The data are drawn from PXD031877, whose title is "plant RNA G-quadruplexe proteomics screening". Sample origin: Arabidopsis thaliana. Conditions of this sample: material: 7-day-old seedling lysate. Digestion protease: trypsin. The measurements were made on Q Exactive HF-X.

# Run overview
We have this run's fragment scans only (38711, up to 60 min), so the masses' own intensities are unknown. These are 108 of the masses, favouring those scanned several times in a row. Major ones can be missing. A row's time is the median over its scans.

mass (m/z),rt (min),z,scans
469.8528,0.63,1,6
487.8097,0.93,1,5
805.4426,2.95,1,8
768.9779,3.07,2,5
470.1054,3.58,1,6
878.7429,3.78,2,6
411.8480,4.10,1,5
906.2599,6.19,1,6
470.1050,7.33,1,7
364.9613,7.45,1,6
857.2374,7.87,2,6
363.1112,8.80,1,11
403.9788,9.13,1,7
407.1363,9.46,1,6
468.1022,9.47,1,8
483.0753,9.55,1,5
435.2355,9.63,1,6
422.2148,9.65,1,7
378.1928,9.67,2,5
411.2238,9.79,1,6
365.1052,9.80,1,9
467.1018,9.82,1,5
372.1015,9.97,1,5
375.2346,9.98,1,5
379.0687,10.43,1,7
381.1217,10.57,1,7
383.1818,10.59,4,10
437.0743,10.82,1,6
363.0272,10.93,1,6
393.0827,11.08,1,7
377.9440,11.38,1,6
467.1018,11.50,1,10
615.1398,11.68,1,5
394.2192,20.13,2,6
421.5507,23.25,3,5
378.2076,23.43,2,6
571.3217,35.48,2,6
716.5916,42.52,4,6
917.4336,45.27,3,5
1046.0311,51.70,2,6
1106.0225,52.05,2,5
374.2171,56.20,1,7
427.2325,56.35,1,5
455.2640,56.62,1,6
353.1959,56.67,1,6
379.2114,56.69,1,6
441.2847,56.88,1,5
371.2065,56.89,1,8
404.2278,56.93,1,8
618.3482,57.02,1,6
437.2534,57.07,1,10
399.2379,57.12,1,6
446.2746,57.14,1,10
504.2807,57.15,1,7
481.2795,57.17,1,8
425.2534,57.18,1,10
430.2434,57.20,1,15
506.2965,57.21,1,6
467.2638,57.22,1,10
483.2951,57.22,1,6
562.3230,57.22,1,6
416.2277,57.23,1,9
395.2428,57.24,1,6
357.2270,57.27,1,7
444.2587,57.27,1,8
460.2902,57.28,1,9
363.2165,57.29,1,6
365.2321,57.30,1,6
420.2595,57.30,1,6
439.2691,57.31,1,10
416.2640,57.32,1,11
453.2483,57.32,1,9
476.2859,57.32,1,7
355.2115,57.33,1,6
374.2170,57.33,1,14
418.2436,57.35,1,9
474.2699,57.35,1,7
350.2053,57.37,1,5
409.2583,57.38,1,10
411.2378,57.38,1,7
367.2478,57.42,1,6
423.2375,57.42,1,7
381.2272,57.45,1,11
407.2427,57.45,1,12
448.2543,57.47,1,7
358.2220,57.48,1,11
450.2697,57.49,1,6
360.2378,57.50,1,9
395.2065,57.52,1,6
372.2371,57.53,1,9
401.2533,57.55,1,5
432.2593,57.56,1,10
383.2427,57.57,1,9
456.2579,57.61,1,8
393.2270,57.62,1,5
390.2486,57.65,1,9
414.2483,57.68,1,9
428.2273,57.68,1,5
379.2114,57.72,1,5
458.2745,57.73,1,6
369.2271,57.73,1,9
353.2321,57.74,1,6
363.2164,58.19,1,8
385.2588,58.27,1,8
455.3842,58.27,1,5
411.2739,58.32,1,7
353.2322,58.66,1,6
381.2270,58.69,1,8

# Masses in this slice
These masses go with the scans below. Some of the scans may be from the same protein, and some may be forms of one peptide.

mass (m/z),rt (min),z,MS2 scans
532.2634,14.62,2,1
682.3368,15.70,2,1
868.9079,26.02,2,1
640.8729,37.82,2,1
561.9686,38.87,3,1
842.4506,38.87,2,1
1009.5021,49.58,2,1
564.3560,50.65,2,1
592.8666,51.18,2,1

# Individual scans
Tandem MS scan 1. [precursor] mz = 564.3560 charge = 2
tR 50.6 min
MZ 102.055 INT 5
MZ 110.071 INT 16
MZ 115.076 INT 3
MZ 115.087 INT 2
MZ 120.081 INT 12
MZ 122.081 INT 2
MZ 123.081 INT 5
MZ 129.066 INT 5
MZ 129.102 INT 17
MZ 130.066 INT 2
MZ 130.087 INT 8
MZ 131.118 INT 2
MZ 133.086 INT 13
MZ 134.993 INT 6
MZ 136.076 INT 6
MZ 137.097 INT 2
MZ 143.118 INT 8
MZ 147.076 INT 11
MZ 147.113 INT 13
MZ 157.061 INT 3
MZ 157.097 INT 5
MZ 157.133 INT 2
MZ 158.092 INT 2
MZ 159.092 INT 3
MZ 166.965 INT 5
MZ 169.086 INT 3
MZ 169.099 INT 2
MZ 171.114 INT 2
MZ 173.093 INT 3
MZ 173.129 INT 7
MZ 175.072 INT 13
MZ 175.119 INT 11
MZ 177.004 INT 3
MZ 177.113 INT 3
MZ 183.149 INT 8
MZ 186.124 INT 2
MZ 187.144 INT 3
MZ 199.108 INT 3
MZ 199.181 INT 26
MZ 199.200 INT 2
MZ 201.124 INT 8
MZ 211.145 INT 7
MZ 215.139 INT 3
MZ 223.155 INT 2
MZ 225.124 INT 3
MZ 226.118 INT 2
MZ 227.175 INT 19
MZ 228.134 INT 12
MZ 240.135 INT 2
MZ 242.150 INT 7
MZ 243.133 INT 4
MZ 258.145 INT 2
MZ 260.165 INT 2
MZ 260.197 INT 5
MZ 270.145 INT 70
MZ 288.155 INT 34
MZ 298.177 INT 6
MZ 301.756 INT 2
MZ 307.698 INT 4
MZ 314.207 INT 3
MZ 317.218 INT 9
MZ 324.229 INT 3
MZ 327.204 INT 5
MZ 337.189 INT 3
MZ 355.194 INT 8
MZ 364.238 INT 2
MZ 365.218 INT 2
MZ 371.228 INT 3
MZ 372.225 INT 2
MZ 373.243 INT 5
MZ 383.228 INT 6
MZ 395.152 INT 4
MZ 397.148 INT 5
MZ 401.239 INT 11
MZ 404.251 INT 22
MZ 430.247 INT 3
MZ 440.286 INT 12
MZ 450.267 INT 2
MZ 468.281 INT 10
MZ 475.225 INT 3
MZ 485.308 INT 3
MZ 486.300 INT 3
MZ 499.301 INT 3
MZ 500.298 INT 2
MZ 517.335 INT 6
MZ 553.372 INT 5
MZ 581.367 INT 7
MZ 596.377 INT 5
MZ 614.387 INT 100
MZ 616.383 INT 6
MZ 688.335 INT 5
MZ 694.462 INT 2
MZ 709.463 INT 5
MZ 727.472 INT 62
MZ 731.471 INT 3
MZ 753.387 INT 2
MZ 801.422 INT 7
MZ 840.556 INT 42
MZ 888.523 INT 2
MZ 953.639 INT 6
Assignments: 147.113 y1 +K; 260.197 y2 +L; 317.218 y3 +G; 404.251 y4 +S; 517.335 y5 +L; 614.387 y6 +P; 307.698 y6^2; 727.472 y7 +L; 364.238 y7^2; 840.556 y8 +I; 953.639 y9 +I; 175.072 b2 +SS; 288.155 b3 +I; 401.239 b4 +I; 129.102 y1-H2O; 130.087 y1-NH3; 596.377 y6-H2O; 709.463 y7-H2O; 157.061 b2-H2O; 270.145 b3-H2O; 383.228 b4-H2O; 147.076 a2; 373.243 a4; 143.118 internal GL-CO; 171.114 internal GL; 173.129 internal SI-CO; 183.149 internal LP-CO; 199.181 internal II-CO; 201.124 internal SI; 211.145 internal LP; 227.175 internal II; 240.135 internal LSG-H2O; 258.145 internal LSG; 298.177 internal PLS; 314.207 internal SII; 324.229 internal ILP; 371.228 internal LSGL; 468.281 internal PLSGL
Suggested sequence: SSIILPLSGLK, 99%
From: Transcription factor Pur-alpha 1 (PURA1, Q9SKZ1)

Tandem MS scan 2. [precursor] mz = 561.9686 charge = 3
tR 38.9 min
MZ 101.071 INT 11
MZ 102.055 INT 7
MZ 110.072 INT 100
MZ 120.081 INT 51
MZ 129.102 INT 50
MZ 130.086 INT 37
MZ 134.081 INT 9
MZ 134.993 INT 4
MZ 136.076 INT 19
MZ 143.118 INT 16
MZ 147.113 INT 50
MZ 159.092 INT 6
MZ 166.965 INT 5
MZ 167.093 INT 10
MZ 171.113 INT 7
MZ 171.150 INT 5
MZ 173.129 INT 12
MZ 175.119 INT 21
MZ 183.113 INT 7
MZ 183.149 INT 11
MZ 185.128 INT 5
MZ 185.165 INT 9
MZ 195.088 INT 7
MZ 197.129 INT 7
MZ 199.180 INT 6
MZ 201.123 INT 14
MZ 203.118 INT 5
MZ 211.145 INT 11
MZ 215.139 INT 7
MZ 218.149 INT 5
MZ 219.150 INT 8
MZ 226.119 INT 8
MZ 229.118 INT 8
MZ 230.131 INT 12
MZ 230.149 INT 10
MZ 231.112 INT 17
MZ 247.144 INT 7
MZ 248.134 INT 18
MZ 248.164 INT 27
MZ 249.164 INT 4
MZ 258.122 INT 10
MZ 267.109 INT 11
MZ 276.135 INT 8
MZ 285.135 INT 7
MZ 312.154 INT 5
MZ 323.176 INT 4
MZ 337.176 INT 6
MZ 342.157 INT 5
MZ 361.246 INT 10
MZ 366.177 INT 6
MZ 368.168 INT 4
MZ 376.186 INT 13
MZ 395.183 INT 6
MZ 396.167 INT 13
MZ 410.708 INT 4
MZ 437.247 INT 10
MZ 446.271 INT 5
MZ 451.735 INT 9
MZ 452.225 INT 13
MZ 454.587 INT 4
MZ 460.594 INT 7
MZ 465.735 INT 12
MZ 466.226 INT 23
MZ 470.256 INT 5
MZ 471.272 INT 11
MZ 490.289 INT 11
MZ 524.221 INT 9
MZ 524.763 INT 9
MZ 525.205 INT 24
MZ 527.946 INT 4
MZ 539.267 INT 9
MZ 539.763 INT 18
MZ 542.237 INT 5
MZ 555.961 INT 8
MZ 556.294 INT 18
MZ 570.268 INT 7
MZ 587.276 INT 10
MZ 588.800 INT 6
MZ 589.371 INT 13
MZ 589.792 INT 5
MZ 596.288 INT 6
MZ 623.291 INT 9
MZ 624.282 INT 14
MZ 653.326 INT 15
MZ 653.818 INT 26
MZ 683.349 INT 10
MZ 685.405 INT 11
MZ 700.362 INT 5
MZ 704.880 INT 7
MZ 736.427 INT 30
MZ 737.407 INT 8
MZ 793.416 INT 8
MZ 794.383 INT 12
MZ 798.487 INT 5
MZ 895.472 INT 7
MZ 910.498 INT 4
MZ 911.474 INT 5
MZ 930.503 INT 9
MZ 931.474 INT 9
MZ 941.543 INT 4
Assignments: 147.113 y1 +K; 248.164 y2 +T; 361.246 y3 +I; 490.289 y4 +E; 736.427 y6 +FV; 437.247 y7^2 +H; 930.503 y8 +G; 704.880 y12^2; 470.256 y12^3; 276.135 b2 +QF; 542.237 b4 +HE; 129.102 y1-H2O; 130.086 y1-NH3; 230.149 y2-H2O; 258.122 b2-H2O; 395.183 b3-H2O; 396.167 b3-NH3; 623.291 b5-H2O; 624.282 b5-NH3; 312.154 b5-H2O^2; 794.383 b7-NH3; 465.735 b8-H2O^2; 466.226 b8-NH3^2; 539.267 b9-H2O^2; 539.763 b9-NH3^2; 588.800 b10-H2O^2; 653.326 b11-H2O^2; 653.818 b11-NH3^2; 101.071 a1; 555.961 precursor-H2O^3; 556.294 precursor-NH3^3; 143.118 internal IG-CO; 167.093 internal GH-CO; 171.113 internal IG; 195.088 internal GH; 197.129 internal IT-H2O; 201.123 internal EV-CO; 215.139 internal IT; 219.150 internal FV-CO; 229.118 internal EV; 247.144 internal FV; 267.109 internal HE; 285.135 internal FH; 342.157 internal GHF; 366.177 internal HEV; 376.186 internal FVE; 102.055 Imm-E; 110.072 Imm-H; 120.081 Imm-F
Suggested sequence: QFHEVIGHFVEITK, 99%
From: Transcription factor Pur-alpha 1 (PURA1, Q9SKZ1)

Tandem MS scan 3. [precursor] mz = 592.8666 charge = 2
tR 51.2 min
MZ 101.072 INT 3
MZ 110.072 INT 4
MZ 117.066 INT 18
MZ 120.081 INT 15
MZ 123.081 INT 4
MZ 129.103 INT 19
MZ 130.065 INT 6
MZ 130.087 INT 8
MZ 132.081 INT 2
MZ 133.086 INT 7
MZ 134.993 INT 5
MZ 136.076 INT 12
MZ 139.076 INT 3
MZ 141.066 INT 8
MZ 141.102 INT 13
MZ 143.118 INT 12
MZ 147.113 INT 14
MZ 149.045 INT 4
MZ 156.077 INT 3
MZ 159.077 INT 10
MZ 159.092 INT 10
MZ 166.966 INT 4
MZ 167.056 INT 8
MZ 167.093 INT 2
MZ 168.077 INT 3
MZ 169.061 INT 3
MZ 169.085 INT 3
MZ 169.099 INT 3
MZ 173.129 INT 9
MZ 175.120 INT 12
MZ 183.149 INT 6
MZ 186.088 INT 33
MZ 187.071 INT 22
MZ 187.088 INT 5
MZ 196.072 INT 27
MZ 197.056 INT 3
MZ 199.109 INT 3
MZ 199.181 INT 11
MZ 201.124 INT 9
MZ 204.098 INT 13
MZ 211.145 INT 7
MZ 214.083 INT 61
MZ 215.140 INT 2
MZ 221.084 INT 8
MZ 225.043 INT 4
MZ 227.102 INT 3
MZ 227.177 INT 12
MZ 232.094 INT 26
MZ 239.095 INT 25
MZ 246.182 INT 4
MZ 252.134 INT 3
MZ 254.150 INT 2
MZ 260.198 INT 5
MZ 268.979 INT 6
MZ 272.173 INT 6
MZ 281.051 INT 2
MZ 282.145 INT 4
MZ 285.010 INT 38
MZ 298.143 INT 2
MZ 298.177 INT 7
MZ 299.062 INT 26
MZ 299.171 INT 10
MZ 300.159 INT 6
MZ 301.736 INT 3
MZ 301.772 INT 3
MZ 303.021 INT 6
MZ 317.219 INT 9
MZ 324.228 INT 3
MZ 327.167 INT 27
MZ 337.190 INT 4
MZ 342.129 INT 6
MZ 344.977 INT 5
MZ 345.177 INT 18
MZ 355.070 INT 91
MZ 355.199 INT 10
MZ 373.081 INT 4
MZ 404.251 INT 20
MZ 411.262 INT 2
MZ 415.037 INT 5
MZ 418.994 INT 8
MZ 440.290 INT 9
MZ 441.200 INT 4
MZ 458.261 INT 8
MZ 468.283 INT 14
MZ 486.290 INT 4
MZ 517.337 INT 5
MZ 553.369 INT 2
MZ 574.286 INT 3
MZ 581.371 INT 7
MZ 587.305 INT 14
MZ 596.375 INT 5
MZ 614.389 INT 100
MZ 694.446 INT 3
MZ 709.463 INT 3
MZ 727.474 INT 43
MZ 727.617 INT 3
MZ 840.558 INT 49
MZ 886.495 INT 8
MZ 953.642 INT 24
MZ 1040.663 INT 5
Relative to scan 1, the neutral mass is about 57.02 Da heavier. Shared peaks include scan 1's y2, y3, y4, y5, y6, y7, y8 and y9. Moved by the same mass: that scan's b2 to 232.094, b3 to 345.177, b4 to 458.261.
Assignments: 147.113 y1 +K; 260.198 y2 +L; 317.219 y3 +G; 404.251 y4 +S; 517.337 y5 +L; 614.389 y6 +P; 727.474 y7 +L; 840.558 y8 +I; 953.642 y9 +I; 232.094 b2 +[+57.0215]-SS; 345.177 b3 +I; 458.261 b4 +I; 129.103 y1-H2O; 130.087 y1-NH3; 596.375 y6-H2O; 709.463 y7-H2O; 214.083 b2-H2O; 327.167 b3-H2O; 117.066 a1; 204.098 a2; 298.177 internal PLS; 324.228 internal ILP; 355.199 internal PLSG; 411.262 internal LPLS; 468.283 internal PLSGL
Suggested sequence: [+57.0215]-SSIILPLSGLK, 70%
From: Transcription factor Pur-alpha 1 (PURA1, Q9SKZ1), if the peptide is right

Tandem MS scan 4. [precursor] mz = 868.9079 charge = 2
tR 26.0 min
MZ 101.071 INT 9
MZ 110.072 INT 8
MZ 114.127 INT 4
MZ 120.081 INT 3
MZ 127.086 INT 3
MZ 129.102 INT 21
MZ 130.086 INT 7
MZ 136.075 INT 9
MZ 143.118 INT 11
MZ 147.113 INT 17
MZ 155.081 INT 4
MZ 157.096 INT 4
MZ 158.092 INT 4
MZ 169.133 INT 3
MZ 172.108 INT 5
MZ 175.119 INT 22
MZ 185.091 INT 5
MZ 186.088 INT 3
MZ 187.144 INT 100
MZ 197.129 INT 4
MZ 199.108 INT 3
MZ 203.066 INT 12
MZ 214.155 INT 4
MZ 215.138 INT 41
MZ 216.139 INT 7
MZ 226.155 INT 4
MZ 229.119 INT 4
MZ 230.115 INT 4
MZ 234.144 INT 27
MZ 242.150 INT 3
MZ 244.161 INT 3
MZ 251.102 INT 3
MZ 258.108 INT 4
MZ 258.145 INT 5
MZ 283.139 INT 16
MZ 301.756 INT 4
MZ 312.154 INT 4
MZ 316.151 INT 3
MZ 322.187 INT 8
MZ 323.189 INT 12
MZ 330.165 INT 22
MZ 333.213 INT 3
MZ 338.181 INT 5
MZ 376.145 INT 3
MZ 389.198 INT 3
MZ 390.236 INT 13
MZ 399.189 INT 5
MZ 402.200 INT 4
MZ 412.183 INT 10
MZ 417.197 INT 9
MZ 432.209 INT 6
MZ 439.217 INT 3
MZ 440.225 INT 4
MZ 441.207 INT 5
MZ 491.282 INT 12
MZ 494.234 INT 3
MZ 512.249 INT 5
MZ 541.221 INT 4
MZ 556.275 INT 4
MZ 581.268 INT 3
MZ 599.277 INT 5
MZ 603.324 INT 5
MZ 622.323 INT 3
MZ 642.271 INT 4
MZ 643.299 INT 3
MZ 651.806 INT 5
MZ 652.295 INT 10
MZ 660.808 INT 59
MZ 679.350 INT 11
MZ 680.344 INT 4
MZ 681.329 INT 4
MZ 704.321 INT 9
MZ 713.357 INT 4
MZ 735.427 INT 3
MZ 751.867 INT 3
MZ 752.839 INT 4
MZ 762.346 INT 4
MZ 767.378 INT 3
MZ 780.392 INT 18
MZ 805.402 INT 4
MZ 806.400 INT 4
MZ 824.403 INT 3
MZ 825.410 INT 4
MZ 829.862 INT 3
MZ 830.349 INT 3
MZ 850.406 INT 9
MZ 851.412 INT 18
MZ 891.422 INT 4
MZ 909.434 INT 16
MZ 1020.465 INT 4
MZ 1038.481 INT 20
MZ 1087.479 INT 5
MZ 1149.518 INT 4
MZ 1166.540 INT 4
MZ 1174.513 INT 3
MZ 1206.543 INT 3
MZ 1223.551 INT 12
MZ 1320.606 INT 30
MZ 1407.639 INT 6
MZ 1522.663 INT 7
Assignments: 147.113 y1 +K; 234.144 y2 +S; 333.213 y3 +V; 390.236 y4 +G; 491.282 y5 +T; 622.323 y6 +M; 679.350 y7 +G; 780.392 y8 +T; 909.434 y9 +E; 1038.481 y10 +E; 1166.540 y11 +Q; 1223.551 y12 +G; 1320.606 y13 +P; 660.808 y13^2; 1407.639 y14 +S; 704.321 y14^2; 1522.663 y15 +D; 215.138 b2 +TI; 330.165 b3 +D; 417.197 b4 +S; 129.102 y1-H2O; 130.086 y1-NH3; 891.422 y9-H2O; 1020.465 y10-H2O; 1149.518 y11-NH3; 1206.543 y12-NH3; 651.806 y13-H2O^2; 652.295 y13-NH3^2; 752.839 y15-H2O^2; 197.129 b2-H2O; 312.154 b3-H2O; 399.189 b4-H2O; 187.144 a2; 127.086 internal PG-CO; 155.081 internal PG; 157.096 internal GV; 158.092 internal GQ-CO; 185.091 internal SP; 186.088 internal GQ; 203.066 internal DS; 229.119 internal ID; 230.115 internal QE-CO; 258.108 internal QE; 258.145 internal TGV; 283.139 internal PGQ; 316.151 internal IDS; 412.183 internal PGQE; 541.221 internal PGQEE; 642.271 internal PGQEET; 101.071 Imm-Q
Suggested sequence: TIDSPGQEETGMTGVSK, 99%
From: Transcription factor Pur-alpha 1 (PURA1, Q9SKZ1)

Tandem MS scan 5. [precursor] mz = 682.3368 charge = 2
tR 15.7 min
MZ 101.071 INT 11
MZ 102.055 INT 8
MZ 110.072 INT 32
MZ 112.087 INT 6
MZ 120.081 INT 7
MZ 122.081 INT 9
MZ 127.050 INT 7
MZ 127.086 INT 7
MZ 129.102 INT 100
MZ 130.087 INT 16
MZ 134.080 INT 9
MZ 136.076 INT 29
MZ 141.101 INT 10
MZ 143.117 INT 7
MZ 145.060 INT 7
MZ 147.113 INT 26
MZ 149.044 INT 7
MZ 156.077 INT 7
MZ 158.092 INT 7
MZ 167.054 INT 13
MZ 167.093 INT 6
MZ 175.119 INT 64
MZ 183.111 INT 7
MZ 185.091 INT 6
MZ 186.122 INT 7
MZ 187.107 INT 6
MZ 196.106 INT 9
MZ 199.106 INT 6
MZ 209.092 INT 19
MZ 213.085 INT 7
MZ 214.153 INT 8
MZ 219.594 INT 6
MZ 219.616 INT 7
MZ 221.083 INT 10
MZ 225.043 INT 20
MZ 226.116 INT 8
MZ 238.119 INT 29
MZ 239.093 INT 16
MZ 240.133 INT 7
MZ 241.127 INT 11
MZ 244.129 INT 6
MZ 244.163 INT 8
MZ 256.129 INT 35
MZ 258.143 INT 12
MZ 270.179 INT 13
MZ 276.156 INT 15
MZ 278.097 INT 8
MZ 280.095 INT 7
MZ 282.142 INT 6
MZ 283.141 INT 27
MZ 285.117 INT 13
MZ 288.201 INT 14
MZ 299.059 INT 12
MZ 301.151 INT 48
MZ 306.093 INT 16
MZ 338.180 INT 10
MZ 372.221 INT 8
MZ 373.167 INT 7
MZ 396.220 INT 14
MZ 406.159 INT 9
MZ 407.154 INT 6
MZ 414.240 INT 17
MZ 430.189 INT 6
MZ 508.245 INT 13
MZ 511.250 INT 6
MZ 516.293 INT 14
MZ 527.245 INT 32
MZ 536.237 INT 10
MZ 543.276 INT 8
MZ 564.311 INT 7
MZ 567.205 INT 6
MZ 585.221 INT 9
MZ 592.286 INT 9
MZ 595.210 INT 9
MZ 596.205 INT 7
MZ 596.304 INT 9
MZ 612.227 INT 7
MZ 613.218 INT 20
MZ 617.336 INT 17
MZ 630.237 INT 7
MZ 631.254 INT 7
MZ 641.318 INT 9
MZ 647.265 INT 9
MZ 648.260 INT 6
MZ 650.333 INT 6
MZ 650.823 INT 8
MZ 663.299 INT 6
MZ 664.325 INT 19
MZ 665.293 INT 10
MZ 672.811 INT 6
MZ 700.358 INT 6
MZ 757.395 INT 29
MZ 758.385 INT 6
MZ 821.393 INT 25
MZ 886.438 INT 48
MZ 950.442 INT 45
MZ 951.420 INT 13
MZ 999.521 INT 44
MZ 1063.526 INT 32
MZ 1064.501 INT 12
Assignments: 175.119 y1 +R; 516.293 y5; 617.336 y6 +T; 821.393 y8 +GM[+15.9949]; 950.442 y9 +E; 1063.526 y10 +I; 596.304 y11^2 +K; 301.151 b2 +[+57.0215]-DK; 414.240 b3 +I; 543.276 b4 +E; 158.092 y1-NH3; 757.395 y8-CH4SO; 886.438 y9-CH4SO; 999.521 y10-CH4SO; 564.311 y11-CH4SO^2; 283.141 b2-H2O; 396.220 b3-H2O; 145.060 a1; 650.333 precursor-CH4SO^2; 102.055 Imm-E; 112.087 Imm-R-NH3
Suggested sequence: [+57.0215]-DKIEGM[+15.9949]TGANVR, 60%; alternatively D[+57.0215]KIEGM[+15.9949]TGANVR, 15%; alternatively DK[+57.0215]IEGM[+15.9949]TGANVR, 10%
From: Transcription factor Pur-alpha 1 (PURA1, Q9SKZ1)

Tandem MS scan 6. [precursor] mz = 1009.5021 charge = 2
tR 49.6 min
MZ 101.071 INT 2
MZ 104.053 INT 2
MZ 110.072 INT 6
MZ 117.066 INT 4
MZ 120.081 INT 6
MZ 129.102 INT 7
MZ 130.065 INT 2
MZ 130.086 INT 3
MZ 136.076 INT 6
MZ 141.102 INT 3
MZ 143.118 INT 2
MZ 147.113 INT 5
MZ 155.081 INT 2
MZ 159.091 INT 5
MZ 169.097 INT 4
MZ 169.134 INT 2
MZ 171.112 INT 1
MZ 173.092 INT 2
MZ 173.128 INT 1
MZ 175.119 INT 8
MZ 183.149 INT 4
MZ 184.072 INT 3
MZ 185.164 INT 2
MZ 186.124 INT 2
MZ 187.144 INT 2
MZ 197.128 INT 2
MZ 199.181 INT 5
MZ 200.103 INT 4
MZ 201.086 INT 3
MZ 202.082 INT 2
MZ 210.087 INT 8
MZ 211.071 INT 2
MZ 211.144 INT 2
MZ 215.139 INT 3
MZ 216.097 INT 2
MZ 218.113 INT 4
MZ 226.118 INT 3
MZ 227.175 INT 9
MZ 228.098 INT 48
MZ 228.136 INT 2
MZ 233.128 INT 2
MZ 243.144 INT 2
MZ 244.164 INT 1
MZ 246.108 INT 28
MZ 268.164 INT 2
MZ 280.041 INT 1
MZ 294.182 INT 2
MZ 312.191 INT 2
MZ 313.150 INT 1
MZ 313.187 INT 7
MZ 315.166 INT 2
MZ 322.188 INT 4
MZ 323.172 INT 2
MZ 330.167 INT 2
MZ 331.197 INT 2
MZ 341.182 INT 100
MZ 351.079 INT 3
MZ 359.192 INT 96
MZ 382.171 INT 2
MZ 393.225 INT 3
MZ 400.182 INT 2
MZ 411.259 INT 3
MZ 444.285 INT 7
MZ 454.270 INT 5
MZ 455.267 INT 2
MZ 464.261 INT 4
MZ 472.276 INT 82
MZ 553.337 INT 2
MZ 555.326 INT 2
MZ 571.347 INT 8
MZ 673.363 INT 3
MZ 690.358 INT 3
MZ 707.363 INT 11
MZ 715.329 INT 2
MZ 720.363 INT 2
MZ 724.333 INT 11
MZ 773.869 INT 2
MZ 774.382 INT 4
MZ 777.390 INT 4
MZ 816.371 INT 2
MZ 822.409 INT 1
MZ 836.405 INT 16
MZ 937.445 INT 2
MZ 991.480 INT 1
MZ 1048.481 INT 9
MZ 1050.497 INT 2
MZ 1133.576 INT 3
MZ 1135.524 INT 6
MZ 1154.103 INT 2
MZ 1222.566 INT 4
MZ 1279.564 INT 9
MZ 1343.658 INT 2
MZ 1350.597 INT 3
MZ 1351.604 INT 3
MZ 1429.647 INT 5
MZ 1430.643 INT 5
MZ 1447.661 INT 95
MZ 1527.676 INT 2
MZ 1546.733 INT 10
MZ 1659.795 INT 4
Assignments: 175.119 y1 +R; 322.188 y2 +F; 393.225 y3 +A; 464.261 y4 +A; 707.363 y6 +GW; 836.405 y7 +E; 1048.481 y9 +PD; 1135.524 y10 +S; 1279.564 y12 +GS; 1350.597 y13 +A; 1447.661 y14 +P; 724.333 y14^2; 1546.733 y15 +V; 773.869 y15^2; 1659.795 y16 +I; 246.108 b2 +[+57.0215]-ST; 359.192 b3 +I; 472.276 b4 +I; 571.347 b5 +V; 1429.647 y14-H2O; 1430.643 y14-NH3; 715.329 y14-H2O^2; 228.098 b2-H2O; 341.182 b3-H2O; 454.270 b4-H2O; 553.337 b5-H2O; 117.066 a1; 218.113 a2; 331.197 a3; 444.285 a4; 141.102 internal PA-CO; 169.097 internal PA; 169.134 internal VP-CO; 187.144 internal TI-CO; 197.128 internal VP; 199.181 internal II-CO; 215.139 internal TI; 216.097 internal AGS; 226.118 internal PAG; 227.175 internal II; 268.164 internal VPA; 313.150 internal PAGS; 400.182 internal PAGSS; 120.081 Imm-F; 159.091 Imm-W; 1351.604 y13 isotope
Suggested sequence: [+57.0215]-STIIVPAGSSPDEGWAAFR, 75%
From: Transcription factor Pur-alpha 1 (PURA1, Q9SKZ1), if the peptide is right

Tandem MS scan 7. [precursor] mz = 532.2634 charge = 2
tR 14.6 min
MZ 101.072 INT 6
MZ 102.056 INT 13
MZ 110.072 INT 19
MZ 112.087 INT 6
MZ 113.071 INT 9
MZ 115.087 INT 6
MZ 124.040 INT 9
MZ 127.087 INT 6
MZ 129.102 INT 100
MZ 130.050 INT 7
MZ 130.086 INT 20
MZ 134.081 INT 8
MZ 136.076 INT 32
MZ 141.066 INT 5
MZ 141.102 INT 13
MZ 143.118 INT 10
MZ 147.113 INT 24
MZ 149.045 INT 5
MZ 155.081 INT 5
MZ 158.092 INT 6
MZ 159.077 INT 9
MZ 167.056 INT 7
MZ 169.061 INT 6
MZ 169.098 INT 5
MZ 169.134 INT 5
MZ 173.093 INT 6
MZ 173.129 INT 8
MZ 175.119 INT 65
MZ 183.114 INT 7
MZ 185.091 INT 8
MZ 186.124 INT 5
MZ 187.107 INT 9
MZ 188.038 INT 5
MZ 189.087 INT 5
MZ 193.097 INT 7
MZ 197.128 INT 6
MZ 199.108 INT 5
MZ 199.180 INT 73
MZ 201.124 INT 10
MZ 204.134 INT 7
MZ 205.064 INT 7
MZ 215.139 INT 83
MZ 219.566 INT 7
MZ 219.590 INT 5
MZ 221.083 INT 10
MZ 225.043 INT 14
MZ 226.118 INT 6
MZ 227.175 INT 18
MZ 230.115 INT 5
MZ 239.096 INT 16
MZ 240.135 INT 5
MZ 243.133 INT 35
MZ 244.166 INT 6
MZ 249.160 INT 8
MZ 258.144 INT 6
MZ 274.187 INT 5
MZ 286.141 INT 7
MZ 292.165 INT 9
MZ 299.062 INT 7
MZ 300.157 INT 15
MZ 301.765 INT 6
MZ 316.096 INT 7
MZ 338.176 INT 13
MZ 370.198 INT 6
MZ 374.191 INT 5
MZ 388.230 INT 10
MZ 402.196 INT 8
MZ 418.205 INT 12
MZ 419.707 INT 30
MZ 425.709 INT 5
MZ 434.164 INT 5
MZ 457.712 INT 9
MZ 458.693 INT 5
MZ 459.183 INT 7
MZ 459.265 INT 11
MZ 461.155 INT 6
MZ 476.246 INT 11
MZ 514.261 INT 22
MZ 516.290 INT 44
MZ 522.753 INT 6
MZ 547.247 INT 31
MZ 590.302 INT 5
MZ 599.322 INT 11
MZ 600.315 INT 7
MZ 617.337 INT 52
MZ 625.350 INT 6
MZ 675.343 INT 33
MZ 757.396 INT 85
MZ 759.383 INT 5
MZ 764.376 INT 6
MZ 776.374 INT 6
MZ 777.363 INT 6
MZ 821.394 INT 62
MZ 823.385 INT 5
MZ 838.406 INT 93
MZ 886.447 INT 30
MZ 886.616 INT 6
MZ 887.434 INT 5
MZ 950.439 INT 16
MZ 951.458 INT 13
Assignments: 175.119 y1 +R; 274.187 y2 +V; 388.230 y3 +N; 459.265 y4 +A; 516.290 y5 +G; 617.337 y6 +T; 764.376 y7 +M[+15.9949]; 821.394 y8 +G; 950.439 y9 +E; 243.133 b2 +IE; 300.157 b3 +G; 158.092 y1-NH3; 599.322 y6-H2O; 600.315 y6-NH3; 757.396 y8-CH4SO; 402.196 y8-H2O^2; 215.139 a2; 230.115 internal TGA; 102.056 Imm-E; 112.087 Imm-R-NH3
Suggested sequence: IEGM[+15.9949]TGANVR, 99%
From: Transcription factor Pur-alpha 1 (PURA1, Q9SKZ1)

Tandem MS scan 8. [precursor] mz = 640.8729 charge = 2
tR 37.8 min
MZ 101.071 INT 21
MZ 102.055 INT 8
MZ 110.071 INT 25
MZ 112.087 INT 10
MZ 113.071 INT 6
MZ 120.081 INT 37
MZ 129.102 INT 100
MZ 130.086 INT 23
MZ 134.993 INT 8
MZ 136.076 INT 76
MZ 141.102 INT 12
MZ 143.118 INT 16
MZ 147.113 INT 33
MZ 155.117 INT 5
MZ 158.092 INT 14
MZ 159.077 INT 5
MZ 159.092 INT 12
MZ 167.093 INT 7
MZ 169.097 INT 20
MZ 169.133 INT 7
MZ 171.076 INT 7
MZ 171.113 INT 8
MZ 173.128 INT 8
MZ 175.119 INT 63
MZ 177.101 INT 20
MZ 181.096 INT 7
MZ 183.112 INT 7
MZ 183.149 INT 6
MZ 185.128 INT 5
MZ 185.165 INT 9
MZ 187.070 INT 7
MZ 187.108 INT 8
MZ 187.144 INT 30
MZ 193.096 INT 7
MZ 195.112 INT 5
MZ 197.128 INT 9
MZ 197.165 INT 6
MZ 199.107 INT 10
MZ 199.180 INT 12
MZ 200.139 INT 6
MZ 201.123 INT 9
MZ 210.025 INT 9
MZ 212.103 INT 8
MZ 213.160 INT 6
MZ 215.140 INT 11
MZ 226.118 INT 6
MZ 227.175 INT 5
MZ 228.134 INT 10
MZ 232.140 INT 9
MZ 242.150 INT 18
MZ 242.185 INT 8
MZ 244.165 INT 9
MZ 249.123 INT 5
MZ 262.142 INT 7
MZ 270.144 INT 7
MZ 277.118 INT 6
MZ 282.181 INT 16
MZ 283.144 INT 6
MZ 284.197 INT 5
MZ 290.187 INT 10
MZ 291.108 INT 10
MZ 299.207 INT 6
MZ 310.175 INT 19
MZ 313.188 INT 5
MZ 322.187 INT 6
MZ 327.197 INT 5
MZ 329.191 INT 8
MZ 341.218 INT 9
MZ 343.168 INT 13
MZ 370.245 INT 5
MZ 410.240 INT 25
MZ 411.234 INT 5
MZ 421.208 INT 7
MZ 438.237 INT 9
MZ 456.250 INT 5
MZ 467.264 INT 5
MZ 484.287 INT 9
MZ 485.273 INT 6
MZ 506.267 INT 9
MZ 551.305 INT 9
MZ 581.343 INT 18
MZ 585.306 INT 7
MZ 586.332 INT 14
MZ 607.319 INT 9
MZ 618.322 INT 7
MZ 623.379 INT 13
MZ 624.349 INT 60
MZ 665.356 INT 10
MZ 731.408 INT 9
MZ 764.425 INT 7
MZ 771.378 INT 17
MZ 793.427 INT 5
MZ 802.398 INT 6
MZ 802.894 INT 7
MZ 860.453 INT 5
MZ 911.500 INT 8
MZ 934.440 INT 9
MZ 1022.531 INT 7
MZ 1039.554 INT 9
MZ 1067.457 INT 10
Assignments: 147.113 y1 +K; 310.175 y2 +Y; 438.237 y3 +Q; 665.356 y5 +NL; 764.425 y6 +V; 911.500 y7 +F; 456.250 y7^2; 1039.554 y8 +Q; 242.185 b2 +KL; 370.245 b3 +Q; 129.102 y1-H2O; 130.086 y1-NH3; 421.208 y3-NH3; 1022.531 y8-NH3; 101.071 Imm-Q; 120.081 Imm-F; 136.076 Imm-Y
Suggested sequence: KLQFVNLQYK, 99%
From: Large ribosomal subunit protein bL28c (RPL28, O22795)

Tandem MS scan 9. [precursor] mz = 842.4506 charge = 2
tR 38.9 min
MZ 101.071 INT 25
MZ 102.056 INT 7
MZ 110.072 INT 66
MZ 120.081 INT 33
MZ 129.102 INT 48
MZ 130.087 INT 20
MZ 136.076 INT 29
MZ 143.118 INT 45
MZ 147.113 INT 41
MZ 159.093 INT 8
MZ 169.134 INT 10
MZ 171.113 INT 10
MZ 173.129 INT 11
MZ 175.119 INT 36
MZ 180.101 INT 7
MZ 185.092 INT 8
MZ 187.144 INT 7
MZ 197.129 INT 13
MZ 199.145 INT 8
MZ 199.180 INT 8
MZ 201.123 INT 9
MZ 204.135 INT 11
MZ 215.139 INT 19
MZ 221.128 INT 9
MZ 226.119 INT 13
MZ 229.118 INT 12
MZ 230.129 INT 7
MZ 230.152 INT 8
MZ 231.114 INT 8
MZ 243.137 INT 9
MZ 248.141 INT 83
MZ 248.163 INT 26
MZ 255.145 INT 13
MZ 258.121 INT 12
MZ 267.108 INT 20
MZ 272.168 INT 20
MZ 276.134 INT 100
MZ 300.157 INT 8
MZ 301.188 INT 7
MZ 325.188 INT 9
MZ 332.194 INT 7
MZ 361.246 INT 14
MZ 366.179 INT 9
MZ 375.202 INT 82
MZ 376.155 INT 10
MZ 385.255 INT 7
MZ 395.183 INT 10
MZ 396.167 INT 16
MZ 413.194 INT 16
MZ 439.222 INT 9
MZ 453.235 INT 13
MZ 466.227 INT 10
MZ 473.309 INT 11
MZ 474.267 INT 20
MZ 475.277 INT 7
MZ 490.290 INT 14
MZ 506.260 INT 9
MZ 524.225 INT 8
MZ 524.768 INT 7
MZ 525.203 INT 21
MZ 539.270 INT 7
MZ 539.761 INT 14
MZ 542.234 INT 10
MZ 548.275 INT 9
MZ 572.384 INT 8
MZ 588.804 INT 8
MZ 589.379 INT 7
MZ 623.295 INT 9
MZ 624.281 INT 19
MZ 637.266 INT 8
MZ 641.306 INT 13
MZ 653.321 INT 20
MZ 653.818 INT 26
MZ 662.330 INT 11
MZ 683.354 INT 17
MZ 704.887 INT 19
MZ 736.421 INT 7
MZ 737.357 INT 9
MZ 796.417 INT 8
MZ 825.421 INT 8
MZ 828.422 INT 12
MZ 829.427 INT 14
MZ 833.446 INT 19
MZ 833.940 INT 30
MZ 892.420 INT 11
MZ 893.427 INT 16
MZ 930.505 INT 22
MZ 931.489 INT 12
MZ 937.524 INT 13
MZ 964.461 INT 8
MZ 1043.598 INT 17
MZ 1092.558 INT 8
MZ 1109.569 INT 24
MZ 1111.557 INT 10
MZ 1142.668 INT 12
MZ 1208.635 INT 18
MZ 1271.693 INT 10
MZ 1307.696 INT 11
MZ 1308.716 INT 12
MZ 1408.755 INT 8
Same neutral mass as scan 2, in a different charge state and at about the same time. The peaks in common include that scan's b4, y1, y2, y3, y4, y6, y8 and y12^2.
Assignments: 147.113 y1 +K; 248.163 y2 +T; 361.246 y3 +I; 490.290 y4 +E; 736.421 y6 +FV; 930.505 y8 +GH; 1043.598 y9 +I; 1142.668 y10 +V; 1271.693 y11 +E; 1408.755 y12 +H; 704.887 y12^2; 276.134 b2 +QF; 413.194 b3 +H; 542.234 b4 +E; 641.306 b5 +V; 548.275 b9^2; 662.330 b11^2 +VE; 129.102 y1-H2O; 130.087 y1-NH3; 230.152 y2-H2O; 258.121 b2-H2O; 395.183 b3-H2O; 396.167 b3-NH3; 524.225 b4-H2O; 525.203 b4-NH3; 623.295 b5-H2O; 624.281 b5-NH3; 737.357 b6-NH3; 466.227 b8-NH3^2; 539.270 b9-H2O^2; 539.761 b9-NH3^2; 588.804 b10-H2O^2; 653.321 b11-H2O^2; 653.818 b11-NH3^2; 101.071 a1; 248.141 a2; 833.446 precursor-H2O^2; 833.940 precursor-NH3^2; 143.118 internal IG-CO; 171.113 internal IG; 187.144 internal IT-CO; 197.129 internal IT-H2O; 201.123 internal EV-CO; 215.139 internal IT; 229.118 internal EV; 243.137 internal EI; 267.108 internal HE; 366.179 internal HEV; 102.056 Imm-E; 110.072 Imm-H; 120.081 Imm-F
Suggested sequence: QFHEVIGHFVEITK, 99%
From: Transcription factor Pur-alpha 1 (PURA1, Q9SKZ1)

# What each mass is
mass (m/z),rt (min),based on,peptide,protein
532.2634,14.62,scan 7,IEGM[+15.9949]TGANVR,PURA1
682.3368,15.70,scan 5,[+57.0215]-DKIEGM[+15.9949]TGANVR (site uncertain),PURA1
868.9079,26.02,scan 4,TIDSPGQEETGMTGVSK,PURA1
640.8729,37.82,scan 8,KLQFVNLQYK,RPL28
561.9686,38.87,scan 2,QFHEVIGHFVEITK,PURA1
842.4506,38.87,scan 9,QFHEVIGHFVEITK,PURA1
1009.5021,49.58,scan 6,[+57.0215]-STIIVPAGSSPDEGWAAFR (uncertain),"PURA1, if the peptide is right"
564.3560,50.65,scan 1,SSIILPLSGLK,PURA1
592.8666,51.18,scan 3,[+57.0215]-SSIILPLSGLK (uncertain),"PURA1, if the peptide is right"

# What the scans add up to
- Scans 1, 2, 4, 5, 7 and 9: 5 peptides of Transcription factor Pur-alpha 1 (PURA1, Q9SKZ1). These scans cover residues 204-220 and 253-289 of its 296 residues. Scans 3 and 6 may belong here too.